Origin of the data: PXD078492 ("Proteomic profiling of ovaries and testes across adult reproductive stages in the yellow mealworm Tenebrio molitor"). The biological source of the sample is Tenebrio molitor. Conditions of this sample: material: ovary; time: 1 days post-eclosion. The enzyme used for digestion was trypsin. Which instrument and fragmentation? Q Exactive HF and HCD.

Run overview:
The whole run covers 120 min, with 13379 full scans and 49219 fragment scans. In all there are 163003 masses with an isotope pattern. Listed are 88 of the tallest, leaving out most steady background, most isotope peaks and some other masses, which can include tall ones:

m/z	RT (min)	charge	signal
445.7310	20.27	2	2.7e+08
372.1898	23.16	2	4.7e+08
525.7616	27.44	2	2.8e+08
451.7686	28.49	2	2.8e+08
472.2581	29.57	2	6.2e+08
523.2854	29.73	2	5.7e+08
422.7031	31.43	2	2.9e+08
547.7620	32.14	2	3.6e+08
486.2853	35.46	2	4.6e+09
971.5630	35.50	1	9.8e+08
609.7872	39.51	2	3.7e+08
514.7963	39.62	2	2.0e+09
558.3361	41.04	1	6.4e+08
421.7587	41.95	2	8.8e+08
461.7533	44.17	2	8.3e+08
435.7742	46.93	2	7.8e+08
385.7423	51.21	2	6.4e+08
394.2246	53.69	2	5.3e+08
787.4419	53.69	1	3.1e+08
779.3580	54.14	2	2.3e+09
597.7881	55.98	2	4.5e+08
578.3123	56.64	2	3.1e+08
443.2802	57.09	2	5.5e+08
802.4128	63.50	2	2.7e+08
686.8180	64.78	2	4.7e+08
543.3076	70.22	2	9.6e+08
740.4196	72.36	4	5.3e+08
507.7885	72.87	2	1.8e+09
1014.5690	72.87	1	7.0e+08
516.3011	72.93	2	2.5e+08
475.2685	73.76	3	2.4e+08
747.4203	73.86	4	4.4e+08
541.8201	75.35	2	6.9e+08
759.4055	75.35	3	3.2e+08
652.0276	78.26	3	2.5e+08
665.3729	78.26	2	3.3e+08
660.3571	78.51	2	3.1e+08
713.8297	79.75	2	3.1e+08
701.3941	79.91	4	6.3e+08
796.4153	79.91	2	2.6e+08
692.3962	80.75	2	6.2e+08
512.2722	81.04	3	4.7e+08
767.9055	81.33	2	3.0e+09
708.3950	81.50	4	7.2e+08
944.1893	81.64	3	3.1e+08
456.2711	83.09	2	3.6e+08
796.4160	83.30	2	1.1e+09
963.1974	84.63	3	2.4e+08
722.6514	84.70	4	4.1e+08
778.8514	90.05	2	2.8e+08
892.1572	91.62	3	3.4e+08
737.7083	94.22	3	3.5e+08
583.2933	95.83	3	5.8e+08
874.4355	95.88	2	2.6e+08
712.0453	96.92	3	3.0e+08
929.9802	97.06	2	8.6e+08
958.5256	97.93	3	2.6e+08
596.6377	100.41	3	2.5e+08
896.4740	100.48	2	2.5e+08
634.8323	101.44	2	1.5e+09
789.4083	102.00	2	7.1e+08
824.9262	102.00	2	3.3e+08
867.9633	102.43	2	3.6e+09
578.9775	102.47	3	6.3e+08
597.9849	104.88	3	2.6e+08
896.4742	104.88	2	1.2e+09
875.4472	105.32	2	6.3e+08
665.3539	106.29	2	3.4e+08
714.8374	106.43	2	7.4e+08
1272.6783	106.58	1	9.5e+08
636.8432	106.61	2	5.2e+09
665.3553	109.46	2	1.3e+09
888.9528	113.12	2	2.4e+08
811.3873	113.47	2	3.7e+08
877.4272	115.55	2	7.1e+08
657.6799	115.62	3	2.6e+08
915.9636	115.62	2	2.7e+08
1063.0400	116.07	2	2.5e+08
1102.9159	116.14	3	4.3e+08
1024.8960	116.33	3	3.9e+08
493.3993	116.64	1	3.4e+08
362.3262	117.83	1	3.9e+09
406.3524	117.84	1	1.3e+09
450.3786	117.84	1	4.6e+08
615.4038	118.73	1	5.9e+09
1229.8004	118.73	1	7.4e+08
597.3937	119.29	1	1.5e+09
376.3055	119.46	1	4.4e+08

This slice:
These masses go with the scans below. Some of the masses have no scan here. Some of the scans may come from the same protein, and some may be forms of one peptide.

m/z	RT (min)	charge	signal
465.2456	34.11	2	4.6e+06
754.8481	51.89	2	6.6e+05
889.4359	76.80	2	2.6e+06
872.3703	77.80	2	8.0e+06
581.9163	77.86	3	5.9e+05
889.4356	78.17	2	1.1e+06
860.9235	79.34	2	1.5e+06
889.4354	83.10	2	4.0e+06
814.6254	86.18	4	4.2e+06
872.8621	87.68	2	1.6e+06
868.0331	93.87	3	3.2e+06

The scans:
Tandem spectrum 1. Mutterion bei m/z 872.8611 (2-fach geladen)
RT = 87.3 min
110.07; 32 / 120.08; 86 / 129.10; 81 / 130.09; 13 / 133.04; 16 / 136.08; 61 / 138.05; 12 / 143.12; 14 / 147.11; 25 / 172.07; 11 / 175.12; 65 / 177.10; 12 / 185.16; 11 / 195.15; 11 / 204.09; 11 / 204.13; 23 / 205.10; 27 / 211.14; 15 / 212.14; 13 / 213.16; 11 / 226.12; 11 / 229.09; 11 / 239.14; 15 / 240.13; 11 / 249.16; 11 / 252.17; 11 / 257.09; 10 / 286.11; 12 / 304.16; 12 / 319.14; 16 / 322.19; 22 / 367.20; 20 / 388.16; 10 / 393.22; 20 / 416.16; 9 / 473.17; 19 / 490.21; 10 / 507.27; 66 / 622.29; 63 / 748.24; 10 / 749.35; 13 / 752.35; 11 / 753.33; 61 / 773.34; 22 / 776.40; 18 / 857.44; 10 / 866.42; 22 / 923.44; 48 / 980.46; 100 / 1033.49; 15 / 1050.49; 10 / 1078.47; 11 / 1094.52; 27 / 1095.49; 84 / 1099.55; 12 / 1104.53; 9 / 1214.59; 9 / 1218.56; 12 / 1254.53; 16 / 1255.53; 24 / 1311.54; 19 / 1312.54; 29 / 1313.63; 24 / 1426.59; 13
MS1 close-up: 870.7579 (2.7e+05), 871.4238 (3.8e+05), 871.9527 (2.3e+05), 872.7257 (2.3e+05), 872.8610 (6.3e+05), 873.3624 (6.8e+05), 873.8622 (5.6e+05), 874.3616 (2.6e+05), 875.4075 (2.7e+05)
Putative peptide: FGNNGC[+57.0215]N[+0.9840]GGLMDNAFR
Match probability: 99%
Protein: C1 family cathepsin L2 (Q7YXL4)
Fragment assignments: 175.12 (y(1)), 322.19 (y(2)), 393.22 (y(3)), 507.27 (y(4)), 622.29 (y(5)), 753.33 (y(6)), 866.42 (y(7)), 923.44 (y(8)), 980.46 (y(9)), 1095.49 (y(10)), 1255.53 (y(11)), 1312.54 (y(12)), 1426.59 (y(13)), 205.10 (b(2)), 319.14 (b(3)), 1078.47 (y(10)-NH3), 416.16 (b(4)-NH3), 473.17 (b(5)-NH3), 748.24 (b(7)-NH3), 177.10 (a(2)), 172.07 (internal-GN), 229.09 (internal-NN), 286.11 (internal-GNN), 120.08 (imm. F), 133.04 (imm. C(cam))

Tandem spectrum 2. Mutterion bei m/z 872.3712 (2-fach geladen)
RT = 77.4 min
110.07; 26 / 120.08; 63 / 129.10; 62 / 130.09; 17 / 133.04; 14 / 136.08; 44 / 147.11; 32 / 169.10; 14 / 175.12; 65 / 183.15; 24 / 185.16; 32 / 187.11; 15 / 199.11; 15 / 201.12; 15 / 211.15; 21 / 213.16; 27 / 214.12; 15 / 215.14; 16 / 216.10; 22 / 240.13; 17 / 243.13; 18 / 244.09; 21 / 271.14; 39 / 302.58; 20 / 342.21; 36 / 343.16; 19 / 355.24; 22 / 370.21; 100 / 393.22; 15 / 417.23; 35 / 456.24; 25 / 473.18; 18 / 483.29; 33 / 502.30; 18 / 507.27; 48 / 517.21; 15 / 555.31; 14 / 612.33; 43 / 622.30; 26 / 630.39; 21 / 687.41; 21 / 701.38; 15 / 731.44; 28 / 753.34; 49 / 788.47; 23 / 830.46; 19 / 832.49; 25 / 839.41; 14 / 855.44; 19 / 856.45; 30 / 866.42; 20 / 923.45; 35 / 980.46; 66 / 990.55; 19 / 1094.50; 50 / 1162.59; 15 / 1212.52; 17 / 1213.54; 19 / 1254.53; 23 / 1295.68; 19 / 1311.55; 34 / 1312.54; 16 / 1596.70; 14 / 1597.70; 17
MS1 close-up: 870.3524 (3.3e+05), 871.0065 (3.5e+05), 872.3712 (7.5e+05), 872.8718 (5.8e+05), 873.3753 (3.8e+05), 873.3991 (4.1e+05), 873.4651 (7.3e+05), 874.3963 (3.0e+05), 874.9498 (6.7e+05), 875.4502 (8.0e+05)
Relative to scan 1, the neutral mass is about 0.98 Da lighter. Shared peaks include scan 1's y(1), y(3), y(4), y(5), y(6), y(7), y(8) and y(9). Moved by the same mass: scan 1's y(10) to 1094.50, y(11) to 1254.53, y(12) to 1311.55.
Putative peptide: FGNNGC[+57.0215]NGGLMDNAFR
Match probability: 99%
Protein: C1 family cathepsin L2 (Q7YXL4)
Fragment assignments: 175.12 (y(1)), 393.22 (y(3)), 507.27 (y(4)), 622.30 (y(5)), 753.34 (y(6)), 866.42 (y(7)), 923.45 (y(8)), 980.46 (y(9)), 1094.50 (y(10)), 1254.53 (y(11)), 1311.55 (y(12)), 473.18 (b(5)-NH3), 120.08 (imm. F), 133.04 (imm. C(cam))

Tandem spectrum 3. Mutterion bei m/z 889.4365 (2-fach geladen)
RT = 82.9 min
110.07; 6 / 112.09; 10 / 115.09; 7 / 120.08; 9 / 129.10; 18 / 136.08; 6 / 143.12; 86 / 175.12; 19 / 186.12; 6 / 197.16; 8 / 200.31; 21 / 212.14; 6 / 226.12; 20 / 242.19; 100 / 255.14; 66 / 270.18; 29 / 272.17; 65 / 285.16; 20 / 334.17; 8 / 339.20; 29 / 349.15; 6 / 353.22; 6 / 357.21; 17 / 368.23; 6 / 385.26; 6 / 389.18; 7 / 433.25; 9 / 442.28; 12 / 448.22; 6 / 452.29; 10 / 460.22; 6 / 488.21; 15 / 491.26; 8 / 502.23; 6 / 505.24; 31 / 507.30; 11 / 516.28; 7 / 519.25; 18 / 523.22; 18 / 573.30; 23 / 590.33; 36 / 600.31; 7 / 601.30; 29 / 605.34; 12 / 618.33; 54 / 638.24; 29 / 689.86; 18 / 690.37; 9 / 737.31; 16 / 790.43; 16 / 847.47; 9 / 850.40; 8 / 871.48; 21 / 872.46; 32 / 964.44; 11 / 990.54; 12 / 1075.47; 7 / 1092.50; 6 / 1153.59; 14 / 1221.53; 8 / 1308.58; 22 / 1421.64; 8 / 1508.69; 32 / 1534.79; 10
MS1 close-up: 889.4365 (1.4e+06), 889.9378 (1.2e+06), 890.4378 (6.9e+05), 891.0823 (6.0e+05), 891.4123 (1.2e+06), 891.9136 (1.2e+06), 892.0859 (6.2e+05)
Putative peptide: [+57.0215]-LVSLSEQNLVDC[+57.0215]SEK
Match probability: 70%
Protein: C1 family cathepsin L2 (Q7YXL4), if the peptide is right
Fragment assignments: 523.22 (y(4)), 638.24 (y(5)), 737.31 (y(6)), 850.40 (y(7)), 964.44 (y(8)), 1092.50 (y(9)), 1221.53 (y(10)), 1308.58 (y(11)), 1421.64 (y(12)), 1508.69 (y(13)), 270.18 (b(2)), 357.21 (b(3)), 129.10 (y(1)-H2O), 1075.47 (y(9)-NH3), 339.20 (b(3)-H2O), 452.29 (b(4)-H2O), 143.12 (a(1)), 242.19 (a(2)), 488.21 (internal-LVDC[+57.0215])

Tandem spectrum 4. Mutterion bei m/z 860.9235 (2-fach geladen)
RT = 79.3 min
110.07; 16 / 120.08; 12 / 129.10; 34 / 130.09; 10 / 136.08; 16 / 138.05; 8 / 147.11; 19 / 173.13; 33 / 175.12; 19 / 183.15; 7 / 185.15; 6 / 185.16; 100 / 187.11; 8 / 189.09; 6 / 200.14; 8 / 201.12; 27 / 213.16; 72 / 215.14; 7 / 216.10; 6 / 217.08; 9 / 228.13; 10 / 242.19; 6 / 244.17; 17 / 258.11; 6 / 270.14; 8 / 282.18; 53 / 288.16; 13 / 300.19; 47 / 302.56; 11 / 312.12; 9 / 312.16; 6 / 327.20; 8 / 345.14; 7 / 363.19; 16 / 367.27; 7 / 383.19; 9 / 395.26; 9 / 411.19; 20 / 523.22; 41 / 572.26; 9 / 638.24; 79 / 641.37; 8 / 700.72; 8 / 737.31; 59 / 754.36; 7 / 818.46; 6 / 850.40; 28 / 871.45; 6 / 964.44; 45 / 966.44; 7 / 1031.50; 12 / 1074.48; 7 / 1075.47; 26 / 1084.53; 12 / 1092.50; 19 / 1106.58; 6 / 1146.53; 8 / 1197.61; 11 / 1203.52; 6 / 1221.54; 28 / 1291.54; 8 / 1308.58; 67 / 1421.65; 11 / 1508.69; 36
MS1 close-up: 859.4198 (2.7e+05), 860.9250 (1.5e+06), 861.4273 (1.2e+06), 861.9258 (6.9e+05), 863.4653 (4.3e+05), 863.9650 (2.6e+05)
Putative peptide: LVSLSEQNLVDC[+57.0215]SEK
Match probability: 99%
Protein: C1 family cathepsin L2 (Q7YXL4)
Fragment assignments: 147.11 (y(1)), 363.19 (y(3)), 523.22 (y(4)), 638.24 (y(5)), 737.31 (y(6)), 850.40 (y(7)), 964.44 (y(8)), 1092.50 (y(9)), 1221.54 (y(10)), 1308.58 (y(11)), 1421.65 (y(12)), 1508.69 (y(13)), 213.16 (b(2)), 300.19 (b(3)), 871.45 (b(8)), 129.10 (y(1)-H2O), 130.09 (y(1)-NH3), 1074.48 (y(9)-H2O), 1075.47 (y(9)-NH3), 1203.52 (y(10)-H2O), 1291.54 (y(11)-NH3), 282.18 (b(3)-H2O), 395.26 (b(4)-H2O), 185.16 (a(2)), 173.13 (internal-SL-CO), 187.11 (internal-VS), 189.09 (internal-SE-CO), 200.14 (internal-NL-CO), 201.12 (internal-SL), 217.08 (internal-SE), 228.13 (internal-NL), 258.11 (internal-EQ), 270.14 (internal-SLS-H2O), 288.16 (internal-SLS), 327.20 (internal-NLV), 345.14 (internal-SEQ)

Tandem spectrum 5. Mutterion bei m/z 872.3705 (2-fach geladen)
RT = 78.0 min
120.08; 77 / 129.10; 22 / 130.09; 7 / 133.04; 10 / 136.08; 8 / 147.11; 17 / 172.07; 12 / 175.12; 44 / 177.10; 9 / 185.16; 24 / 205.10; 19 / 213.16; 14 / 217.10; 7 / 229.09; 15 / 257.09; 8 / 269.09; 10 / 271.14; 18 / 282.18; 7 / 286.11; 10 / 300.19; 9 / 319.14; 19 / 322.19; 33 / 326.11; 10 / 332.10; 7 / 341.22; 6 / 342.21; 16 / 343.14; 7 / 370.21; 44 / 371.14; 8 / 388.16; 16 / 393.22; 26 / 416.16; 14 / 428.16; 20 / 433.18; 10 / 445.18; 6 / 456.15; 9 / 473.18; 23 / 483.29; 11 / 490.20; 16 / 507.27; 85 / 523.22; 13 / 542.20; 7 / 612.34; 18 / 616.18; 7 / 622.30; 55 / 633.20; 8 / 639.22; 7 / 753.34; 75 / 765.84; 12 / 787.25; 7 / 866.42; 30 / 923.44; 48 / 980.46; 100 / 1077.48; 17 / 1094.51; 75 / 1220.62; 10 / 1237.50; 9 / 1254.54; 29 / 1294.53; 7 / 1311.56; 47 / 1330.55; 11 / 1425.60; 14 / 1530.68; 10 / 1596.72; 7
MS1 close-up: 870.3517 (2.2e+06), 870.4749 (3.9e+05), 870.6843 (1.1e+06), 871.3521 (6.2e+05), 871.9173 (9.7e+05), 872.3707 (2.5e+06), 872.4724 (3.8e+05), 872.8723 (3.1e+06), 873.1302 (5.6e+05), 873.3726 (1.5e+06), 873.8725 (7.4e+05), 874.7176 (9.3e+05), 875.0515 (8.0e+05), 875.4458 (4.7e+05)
Same precursor as scan 2. Recurring here: that scan's y(5), y(6), y(7), y(8), y(9), y(10), y(11) and y(12).
Putative peptide: FGNNGC[+57.0215]NGGLMDNAFR
Match probability: 99%
Protein: C1 family cathepsin L2 (Q7YXL4)
Fragment assignments: 175.12 (y(1)), 322.19 (y(2)), 393.22 (y(3)), 507.27 (y(4)), 622.30 (y(5)), 753.34 (y(6)), 866.42 (y(7)), 923.44 (y(8)), 980.46 (y(9)), 1094.51 (y(10)), 1254.54 (y(11)), 1311.56 (y(12)), 1425.60 (y(13)), 205.10 (b(2)), 319.14 (b(3)), 433.18 (b(4)), 490.20 (b(5)), 1077.48 (y(10)-NH3), 1237.50 (y(11)-NH3), 1294.53 (y(12)-NH3), 416.16 (b(4)-NH3), 473.18 (b(5)-NH3), 177.10 (a(2)), 172.07 (internal-GN), 229.09 (internal-NN), 286.11 (internal-GNN), 332.10 (internal-NGC[+57.0215]), 343.14 (internal-GNNG), 120.08 (imm. F), 133.04 (imm. C(cam))

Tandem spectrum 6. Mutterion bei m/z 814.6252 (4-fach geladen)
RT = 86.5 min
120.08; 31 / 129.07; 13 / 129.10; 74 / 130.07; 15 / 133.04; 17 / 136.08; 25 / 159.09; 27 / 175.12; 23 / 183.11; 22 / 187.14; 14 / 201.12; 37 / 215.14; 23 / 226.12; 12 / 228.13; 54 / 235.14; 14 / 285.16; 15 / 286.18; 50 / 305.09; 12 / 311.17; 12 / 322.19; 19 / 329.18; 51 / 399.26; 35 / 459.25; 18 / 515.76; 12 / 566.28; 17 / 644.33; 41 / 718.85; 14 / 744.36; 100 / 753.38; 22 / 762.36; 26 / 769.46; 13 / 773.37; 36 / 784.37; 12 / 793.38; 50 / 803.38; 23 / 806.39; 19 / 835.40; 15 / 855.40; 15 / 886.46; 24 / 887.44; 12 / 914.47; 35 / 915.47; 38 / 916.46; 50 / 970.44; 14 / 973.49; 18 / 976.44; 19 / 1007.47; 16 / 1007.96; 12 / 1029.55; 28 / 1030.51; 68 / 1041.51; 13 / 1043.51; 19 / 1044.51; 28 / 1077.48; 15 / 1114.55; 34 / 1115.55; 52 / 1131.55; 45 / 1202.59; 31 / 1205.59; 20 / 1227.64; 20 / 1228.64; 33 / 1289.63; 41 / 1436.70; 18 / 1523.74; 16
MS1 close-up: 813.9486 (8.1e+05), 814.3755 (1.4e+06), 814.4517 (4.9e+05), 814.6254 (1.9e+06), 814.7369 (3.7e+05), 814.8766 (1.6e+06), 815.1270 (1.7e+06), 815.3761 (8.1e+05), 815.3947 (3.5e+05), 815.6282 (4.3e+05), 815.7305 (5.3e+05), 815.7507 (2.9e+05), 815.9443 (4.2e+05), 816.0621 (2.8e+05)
Putative peptide: GAVTPVKDQGQC[+57.0215]GSC[+57.0215]WSFSATGSLEGQHFR as its M+1 isotope
Match probability: 98%
Protein: C1 family cathepsin L2 (Q7YXL4)
Fragment assignments: 175.12 (y(1)), 322.19 (y(2)), 459.25 (y(3)), 644.33 (y(5)), 773.37 (y(6)), 886.46 (y(7)), 973.49 (y(8)), 1030.51 (y(9)), 515.76 (y(9)(2+)), 1131.55 (y(10)), 566.28 (y(10)(2+)), 1202.59 (y(11)), 1289.63 (y(12)), 1436.70 (y(13)), 718.85 (y(13)(2+)), 1523.74 (y(14)), 762.36 (y(14)(2+)), 855.40 (y(15)(2+)), 129.07 (b(2)), 228.13 (b(3)), 329.18 (b(4)), 1114.55 (y(10)-NH3), 311.17 (b(4)-H2O), 183.11 (internal-VT-H2O), 201.12 (internal-VT), 305.09 (internal-C[+57.0215]GS), 120.08 (imm. F), 133.04 (imm. C(cam)), 159.09 (imm. W), 1115.55 (y(10)-NH3+i)

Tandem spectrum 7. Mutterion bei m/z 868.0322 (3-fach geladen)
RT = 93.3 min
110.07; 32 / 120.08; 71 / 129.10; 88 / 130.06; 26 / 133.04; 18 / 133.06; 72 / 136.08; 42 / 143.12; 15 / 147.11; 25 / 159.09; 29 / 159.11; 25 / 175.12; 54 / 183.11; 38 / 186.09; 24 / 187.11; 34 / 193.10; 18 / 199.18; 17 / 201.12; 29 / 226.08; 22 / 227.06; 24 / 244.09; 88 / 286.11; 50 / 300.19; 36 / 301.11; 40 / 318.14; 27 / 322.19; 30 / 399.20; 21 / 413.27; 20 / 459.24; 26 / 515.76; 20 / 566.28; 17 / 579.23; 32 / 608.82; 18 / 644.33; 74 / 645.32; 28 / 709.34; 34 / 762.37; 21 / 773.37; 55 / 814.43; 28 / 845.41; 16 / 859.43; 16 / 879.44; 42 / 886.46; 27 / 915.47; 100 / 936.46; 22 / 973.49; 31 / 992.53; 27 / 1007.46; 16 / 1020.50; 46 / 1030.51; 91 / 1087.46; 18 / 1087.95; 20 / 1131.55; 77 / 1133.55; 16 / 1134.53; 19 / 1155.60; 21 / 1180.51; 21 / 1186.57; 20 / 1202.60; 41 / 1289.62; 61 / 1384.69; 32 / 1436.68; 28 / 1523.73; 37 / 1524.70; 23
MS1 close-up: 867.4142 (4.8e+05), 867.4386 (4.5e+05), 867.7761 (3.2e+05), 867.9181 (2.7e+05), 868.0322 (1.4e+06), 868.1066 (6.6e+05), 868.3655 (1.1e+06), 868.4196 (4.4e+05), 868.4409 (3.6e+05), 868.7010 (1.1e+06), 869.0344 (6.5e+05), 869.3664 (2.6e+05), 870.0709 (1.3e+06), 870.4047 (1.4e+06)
Putative peptide: DQGQC[+57.0215]GSC[+57.0215]WSFSATGSLEGQHFR
Match probability: 99%
Protein: C1 family cathepsin L2 (Q7YXL4)
Fragment assignments: 175.12 (y(1)), 322.19 (y(2)), 459.24 (y(3)), 644.33 (y(5)), 773.37 (y(6)), 886.46 (y(7)), 973.49 (y(8)), 1030.51 (y(9)), 515.76 (y(9)(2+)), 1131.55 (y(10)), 566.28 (y(10)(2+)), 1202.60 (y(11)), 1289.62 (y(12)), 645.32 (y(12)(2+)), 1436.68 (y(13)), 1523.73 (y(14)), 762.37 (y(14)(2+)), 1007.46 (y(18)(2+)), 1087.46 (y(19)(2+)), 244.09 (b(2)), 301.11 (b(3)), 226.08 (b(2)-H2O), 227.06 (b(2)-NH3), 183.11 (internal-SL-H2O), 186.09 (internal-QG), 201.12 (internal-SL), 110.07 (imm. H), 120.08 (imm. F), 133.04 (imm. C(cam)), 159.09 (imm. W)

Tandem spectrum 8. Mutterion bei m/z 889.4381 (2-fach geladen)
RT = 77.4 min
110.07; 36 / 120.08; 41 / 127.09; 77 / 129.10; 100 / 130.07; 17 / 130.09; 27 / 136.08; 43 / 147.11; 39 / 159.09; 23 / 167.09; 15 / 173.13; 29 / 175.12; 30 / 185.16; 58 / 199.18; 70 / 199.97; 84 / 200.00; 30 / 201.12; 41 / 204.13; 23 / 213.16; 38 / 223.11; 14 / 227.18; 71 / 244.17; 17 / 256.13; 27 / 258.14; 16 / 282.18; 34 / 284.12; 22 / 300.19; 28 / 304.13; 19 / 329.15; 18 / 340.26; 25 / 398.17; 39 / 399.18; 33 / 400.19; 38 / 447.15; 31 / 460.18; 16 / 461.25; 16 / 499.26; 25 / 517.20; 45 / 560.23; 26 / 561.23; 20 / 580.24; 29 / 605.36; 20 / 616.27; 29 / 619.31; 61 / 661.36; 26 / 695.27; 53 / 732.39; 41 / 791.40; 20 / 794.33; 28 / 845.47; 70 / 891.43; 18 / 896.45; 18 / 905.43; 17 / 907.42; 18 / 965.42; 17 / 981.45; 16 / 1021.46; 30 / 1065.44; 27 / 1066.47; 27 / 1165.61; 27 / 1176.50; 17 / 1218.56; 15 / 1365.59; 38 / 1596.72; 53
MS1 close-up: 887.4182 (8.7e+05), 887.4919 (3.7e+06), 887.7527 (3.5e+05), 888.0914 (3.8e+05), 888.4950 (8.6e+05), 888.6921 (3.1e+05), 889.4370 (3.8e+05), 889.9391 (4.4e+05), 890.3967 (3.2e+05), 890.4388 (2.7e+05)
Against scan 4, this peptide measures about 57.03 Da heavier. Shared peaks include scan 4's b(2), b(3) and y(1). Moved by the same mass: that scan's y(4) to 580.24, y(5) to 695.27, y(6) to 794.33, y(7) to 907.42, y(8) to 1021.46.
Putative peptide: LVSLSEQNLVDC[+57.0215]SE[+57.0215]K
Match probability: 55%
Not ruled out: LVSLSEQNLVD[+57.0215]C[+57.0215]SEK - 10%
Protein: C1 family cathepsin L2 (Q7YXL4), if the peptide is right
Fragment assignments (top candidate): 147.11 (y(1)), 580.24 (y(4)), 695.27 (y(5)), 794.33 (y(6)), 907.42 (y(7)), 1021.46 (y(8)), 1365.59 (y(11)), 213.16 (b(2)), 300.19 (b(3)), 129.10 (y(1)-H2O), 130.09 (y(1)-NH3), 282.18 (b(3)-H2O), 185.16 (a(2))

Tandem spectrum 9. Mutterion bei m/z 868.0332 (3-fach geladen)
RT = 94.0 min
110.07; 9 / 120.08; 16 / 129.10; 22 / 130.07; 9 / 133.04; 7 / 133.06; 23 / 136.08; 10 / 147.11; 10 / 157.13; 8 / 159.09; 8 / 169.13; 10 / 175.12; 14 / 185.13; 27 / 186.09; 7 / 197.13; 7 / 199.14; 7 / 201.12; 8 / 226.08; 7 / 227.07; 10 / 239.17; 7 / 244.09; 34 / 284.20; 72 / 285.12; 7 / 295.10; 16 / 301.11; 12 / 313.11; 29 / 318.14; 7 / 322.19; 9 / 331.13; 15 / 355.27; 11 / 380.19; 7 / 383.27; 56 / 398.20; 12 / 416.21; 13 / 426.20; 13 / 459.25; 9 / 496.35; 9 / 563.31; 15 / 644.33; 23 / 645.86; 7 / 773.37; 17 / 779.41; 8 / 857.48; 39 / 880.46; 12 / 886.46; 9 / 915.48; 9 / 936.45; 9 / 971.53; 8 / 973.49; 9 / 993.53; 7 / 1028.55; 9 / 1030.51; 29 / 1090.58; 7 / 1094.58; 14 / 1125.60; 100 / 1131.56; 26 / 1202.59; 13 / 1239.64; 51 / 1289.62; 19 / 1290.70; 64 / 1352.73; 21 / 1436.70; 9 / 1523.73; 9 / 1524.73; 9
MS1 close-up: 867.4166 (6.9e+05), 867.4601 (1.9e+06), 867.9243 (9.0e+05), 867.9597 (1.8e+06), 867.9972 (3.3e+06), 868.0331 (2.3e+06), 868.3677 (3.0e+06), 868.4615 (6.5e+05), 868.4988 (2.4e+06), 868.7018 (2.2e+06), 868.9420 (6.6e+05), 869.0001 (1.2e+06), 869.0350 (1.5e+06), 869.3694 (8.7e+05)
Same precursor as scan 7. Shared peaks include that scan's y(7), y(8), y(9), y(10), y(11), y(12), y(13) and y(14).
Putative peptide: DQGQC[+57.0215]GSC[+57.0215]WSFSATGSLEGQHFR
Match probability: 99%
Protein: C1 family cathepsin L2 (Q7YXL4)
Fragment assignments: 175.12 (y(1)), 322.19 (y(2)), 459.25 (y(3)), 644.33 (y(5)), 773.37 (y(6)), 886.46 (y(7)), 973.49 (y(8)), 1030.51 (y(9)), 1131.56 (y(10)), 1202.59 (y(11)), 1289.62 (y(12)), 1436.70 (y(13)), 1523.73 (y(14)), 244.09 (b(2)), 301.11 (b(3)), 226.08 (b(2)-H2O), 227.07 (b(2)-NH3), 110.07 (imm. H), 120.08 (imm. F), 133.04 (imm. C(cam)), 159.09 (imm. W), 1524.73 (y(14)+i)
Probably co-isolated: EGGSIPVTLTFQQATGK/2 at m/z 867.46, with 147.11 (y(1)), 331.13 (b(4)), 779.41 (y(7)), 880.46 (y(8)), 993.53 (y(9)), 1094.58 (y(10)), 1290.70 (y(12))

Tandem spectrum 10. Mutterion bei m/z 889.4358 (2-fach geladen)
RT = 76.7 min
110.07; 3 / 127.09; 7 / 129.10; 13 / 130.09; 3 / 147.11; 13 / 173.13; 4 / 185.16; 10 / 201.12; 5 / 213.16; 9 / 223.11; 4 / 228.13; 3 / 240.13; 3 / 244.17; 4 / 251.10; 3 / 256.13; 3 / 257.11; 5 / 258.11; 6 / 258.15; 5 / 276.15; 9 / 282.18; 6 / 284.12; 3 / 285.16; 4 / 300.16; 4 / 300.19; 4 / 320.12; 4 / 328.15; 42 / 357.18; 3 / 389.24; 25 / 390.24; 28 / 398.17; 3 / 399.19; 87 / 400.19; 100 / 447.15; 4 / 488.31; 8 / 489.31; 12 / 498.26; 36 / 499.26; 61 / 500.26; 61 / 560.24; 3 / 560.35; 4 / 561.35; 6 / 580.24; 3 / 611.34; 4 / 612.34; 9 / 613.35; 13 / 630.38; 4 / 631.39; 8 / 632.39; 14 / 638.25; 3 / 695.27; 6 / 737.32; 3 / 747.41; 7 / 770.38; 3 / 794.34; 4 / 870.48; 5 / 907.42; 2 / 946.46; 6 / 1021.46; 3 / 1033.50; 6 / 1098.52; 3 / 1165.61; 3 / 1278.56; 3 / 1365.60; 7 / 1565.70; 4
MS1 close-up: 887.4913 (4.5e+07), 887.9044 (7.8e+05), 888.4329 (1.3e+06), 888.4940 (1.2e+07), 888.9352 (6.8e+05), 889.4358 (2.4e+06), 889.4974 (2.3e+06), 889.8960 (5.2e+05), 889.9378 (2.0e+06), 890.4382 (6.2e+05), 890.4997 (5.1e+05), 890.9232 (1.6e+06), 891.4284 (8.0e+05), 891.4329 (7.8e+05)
Putative peptide: not identified

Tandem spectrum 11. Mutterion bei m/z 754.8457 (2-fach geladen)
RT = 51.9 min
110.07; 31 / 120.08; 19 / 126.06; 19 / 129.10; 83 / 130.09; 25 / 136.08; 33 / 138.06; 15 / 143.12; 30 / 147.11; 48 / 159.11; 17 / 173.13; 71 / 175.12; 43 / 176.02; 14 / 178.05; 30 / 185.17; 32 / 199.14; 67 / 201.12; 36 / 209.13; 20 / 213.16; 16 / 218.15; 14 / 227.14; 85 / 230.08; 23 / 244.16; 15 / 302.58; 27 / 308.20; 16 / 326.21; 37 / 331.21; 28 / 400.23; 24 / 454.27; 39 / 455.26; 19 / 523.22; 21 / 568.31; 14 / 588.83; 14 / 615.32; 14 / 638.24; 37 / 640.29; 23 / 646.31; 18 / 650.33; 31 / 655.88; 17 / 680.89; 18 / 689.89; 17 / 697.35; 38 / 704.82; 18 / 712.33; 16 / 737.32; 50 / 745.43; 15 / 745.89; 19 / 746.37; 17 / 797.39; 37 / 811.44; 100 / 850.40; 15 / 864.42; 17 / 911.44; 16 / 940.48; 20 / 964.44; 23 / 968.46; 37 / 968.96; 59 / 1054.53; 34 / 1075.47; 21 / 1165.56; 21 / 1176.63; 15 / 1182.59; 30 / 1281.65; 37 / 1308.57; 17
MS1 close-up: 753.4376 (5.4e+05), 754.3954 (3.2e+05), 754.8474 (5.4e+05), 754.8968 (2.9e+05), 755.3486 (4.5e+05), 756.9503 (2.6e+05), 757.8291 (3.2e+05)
Compared with scan 4, the neutral mass is about 212.16 Da lighter. The peaks in common include scan 4's y(1), y(4), y(5), y(6), y(7), y(8) and y(11).
Putative peptide: SLSEQNLVDC[+57.0215]SEK
Match probability: 99%
Protein: C1 family cathepsin L2 (Q7YXL4)
Fragment assignments: 147.11 (y(1)), 523.22 (y(4)), 638.24 (y(5)), 737.32 (y(6)), 850.40 (y(7)), 964.44 (y(8)), 1308.57 (y(11)), 201.12 (b(2)), 129.10 (y(1)-H2O), 130.09 (y(1)-NH3), 1075.47 (y(9)-NH3), 968.46 (b(9)-H2O), 173.13 (a(2)), 455.26 (internal-QNLV)

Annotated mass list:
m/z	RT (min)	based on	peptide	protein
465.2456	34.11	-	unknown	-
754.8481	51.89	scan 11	SLSEQNLVDC[+57.0215]SEK	C1 family cathepsin L2 (Q7YXL4)
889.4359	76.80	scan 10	unknown	-
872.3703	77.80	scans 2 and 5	FGNNGC[+57.0215]NGGLMDNAFR	C1 family cathepsin L2 (Q7YXL4)
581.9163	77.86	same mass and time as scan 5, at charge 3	FGNNGC[+57.0215]NGGLMDNAFR	C1 family cathepsin L2 (Q7YXL4)
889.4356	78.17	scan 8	LVSLSEQNLVDC[+57.0215]SE[+57.0215]K (uncertain)	C1 family cathepsin L2 (Q7YXL4), if the peptide is right
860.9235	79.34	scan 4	LVSLSEQNLVDC[+57.0215]SEK	C1 family cathepsin L2 (Q7YXL4)
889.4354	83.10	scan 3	[+57.0215]-LVSLSEQNLVDC[+57.0215]SEK (uncertain)	C1 family cathepsin L2 (Q7YXL4), if the peptide is right
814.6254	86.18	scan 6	GAVTPVKDQGQC[+57.0215]GSC[+57.0215]WSFSATGSLEGQHFR as its M+1 isotope	C1 family cathepsin L2 (Q7YXL4)
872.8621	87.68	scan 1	FGNNGC[+57.0215]N[+0.9840]GGLMDNAFR	C1 family cathepsin L2 (Q7YXL4)
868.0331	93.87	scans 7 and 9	DQGQC[+57.0215]GSC[+57.0215]WSFSATGSLEGQHFR	C1 family cathepsin L2 (Q7YXL4)

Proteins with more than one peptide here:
- Scans 1, 2, 4, 5, 6, 7, 9 and 11: 5 peptides of C1 family cathepsin L2 (Q7YXL4). These scans cover residues 130-159 and 164-194 of its 337 residues. Scans 3 and 8 may belong here too.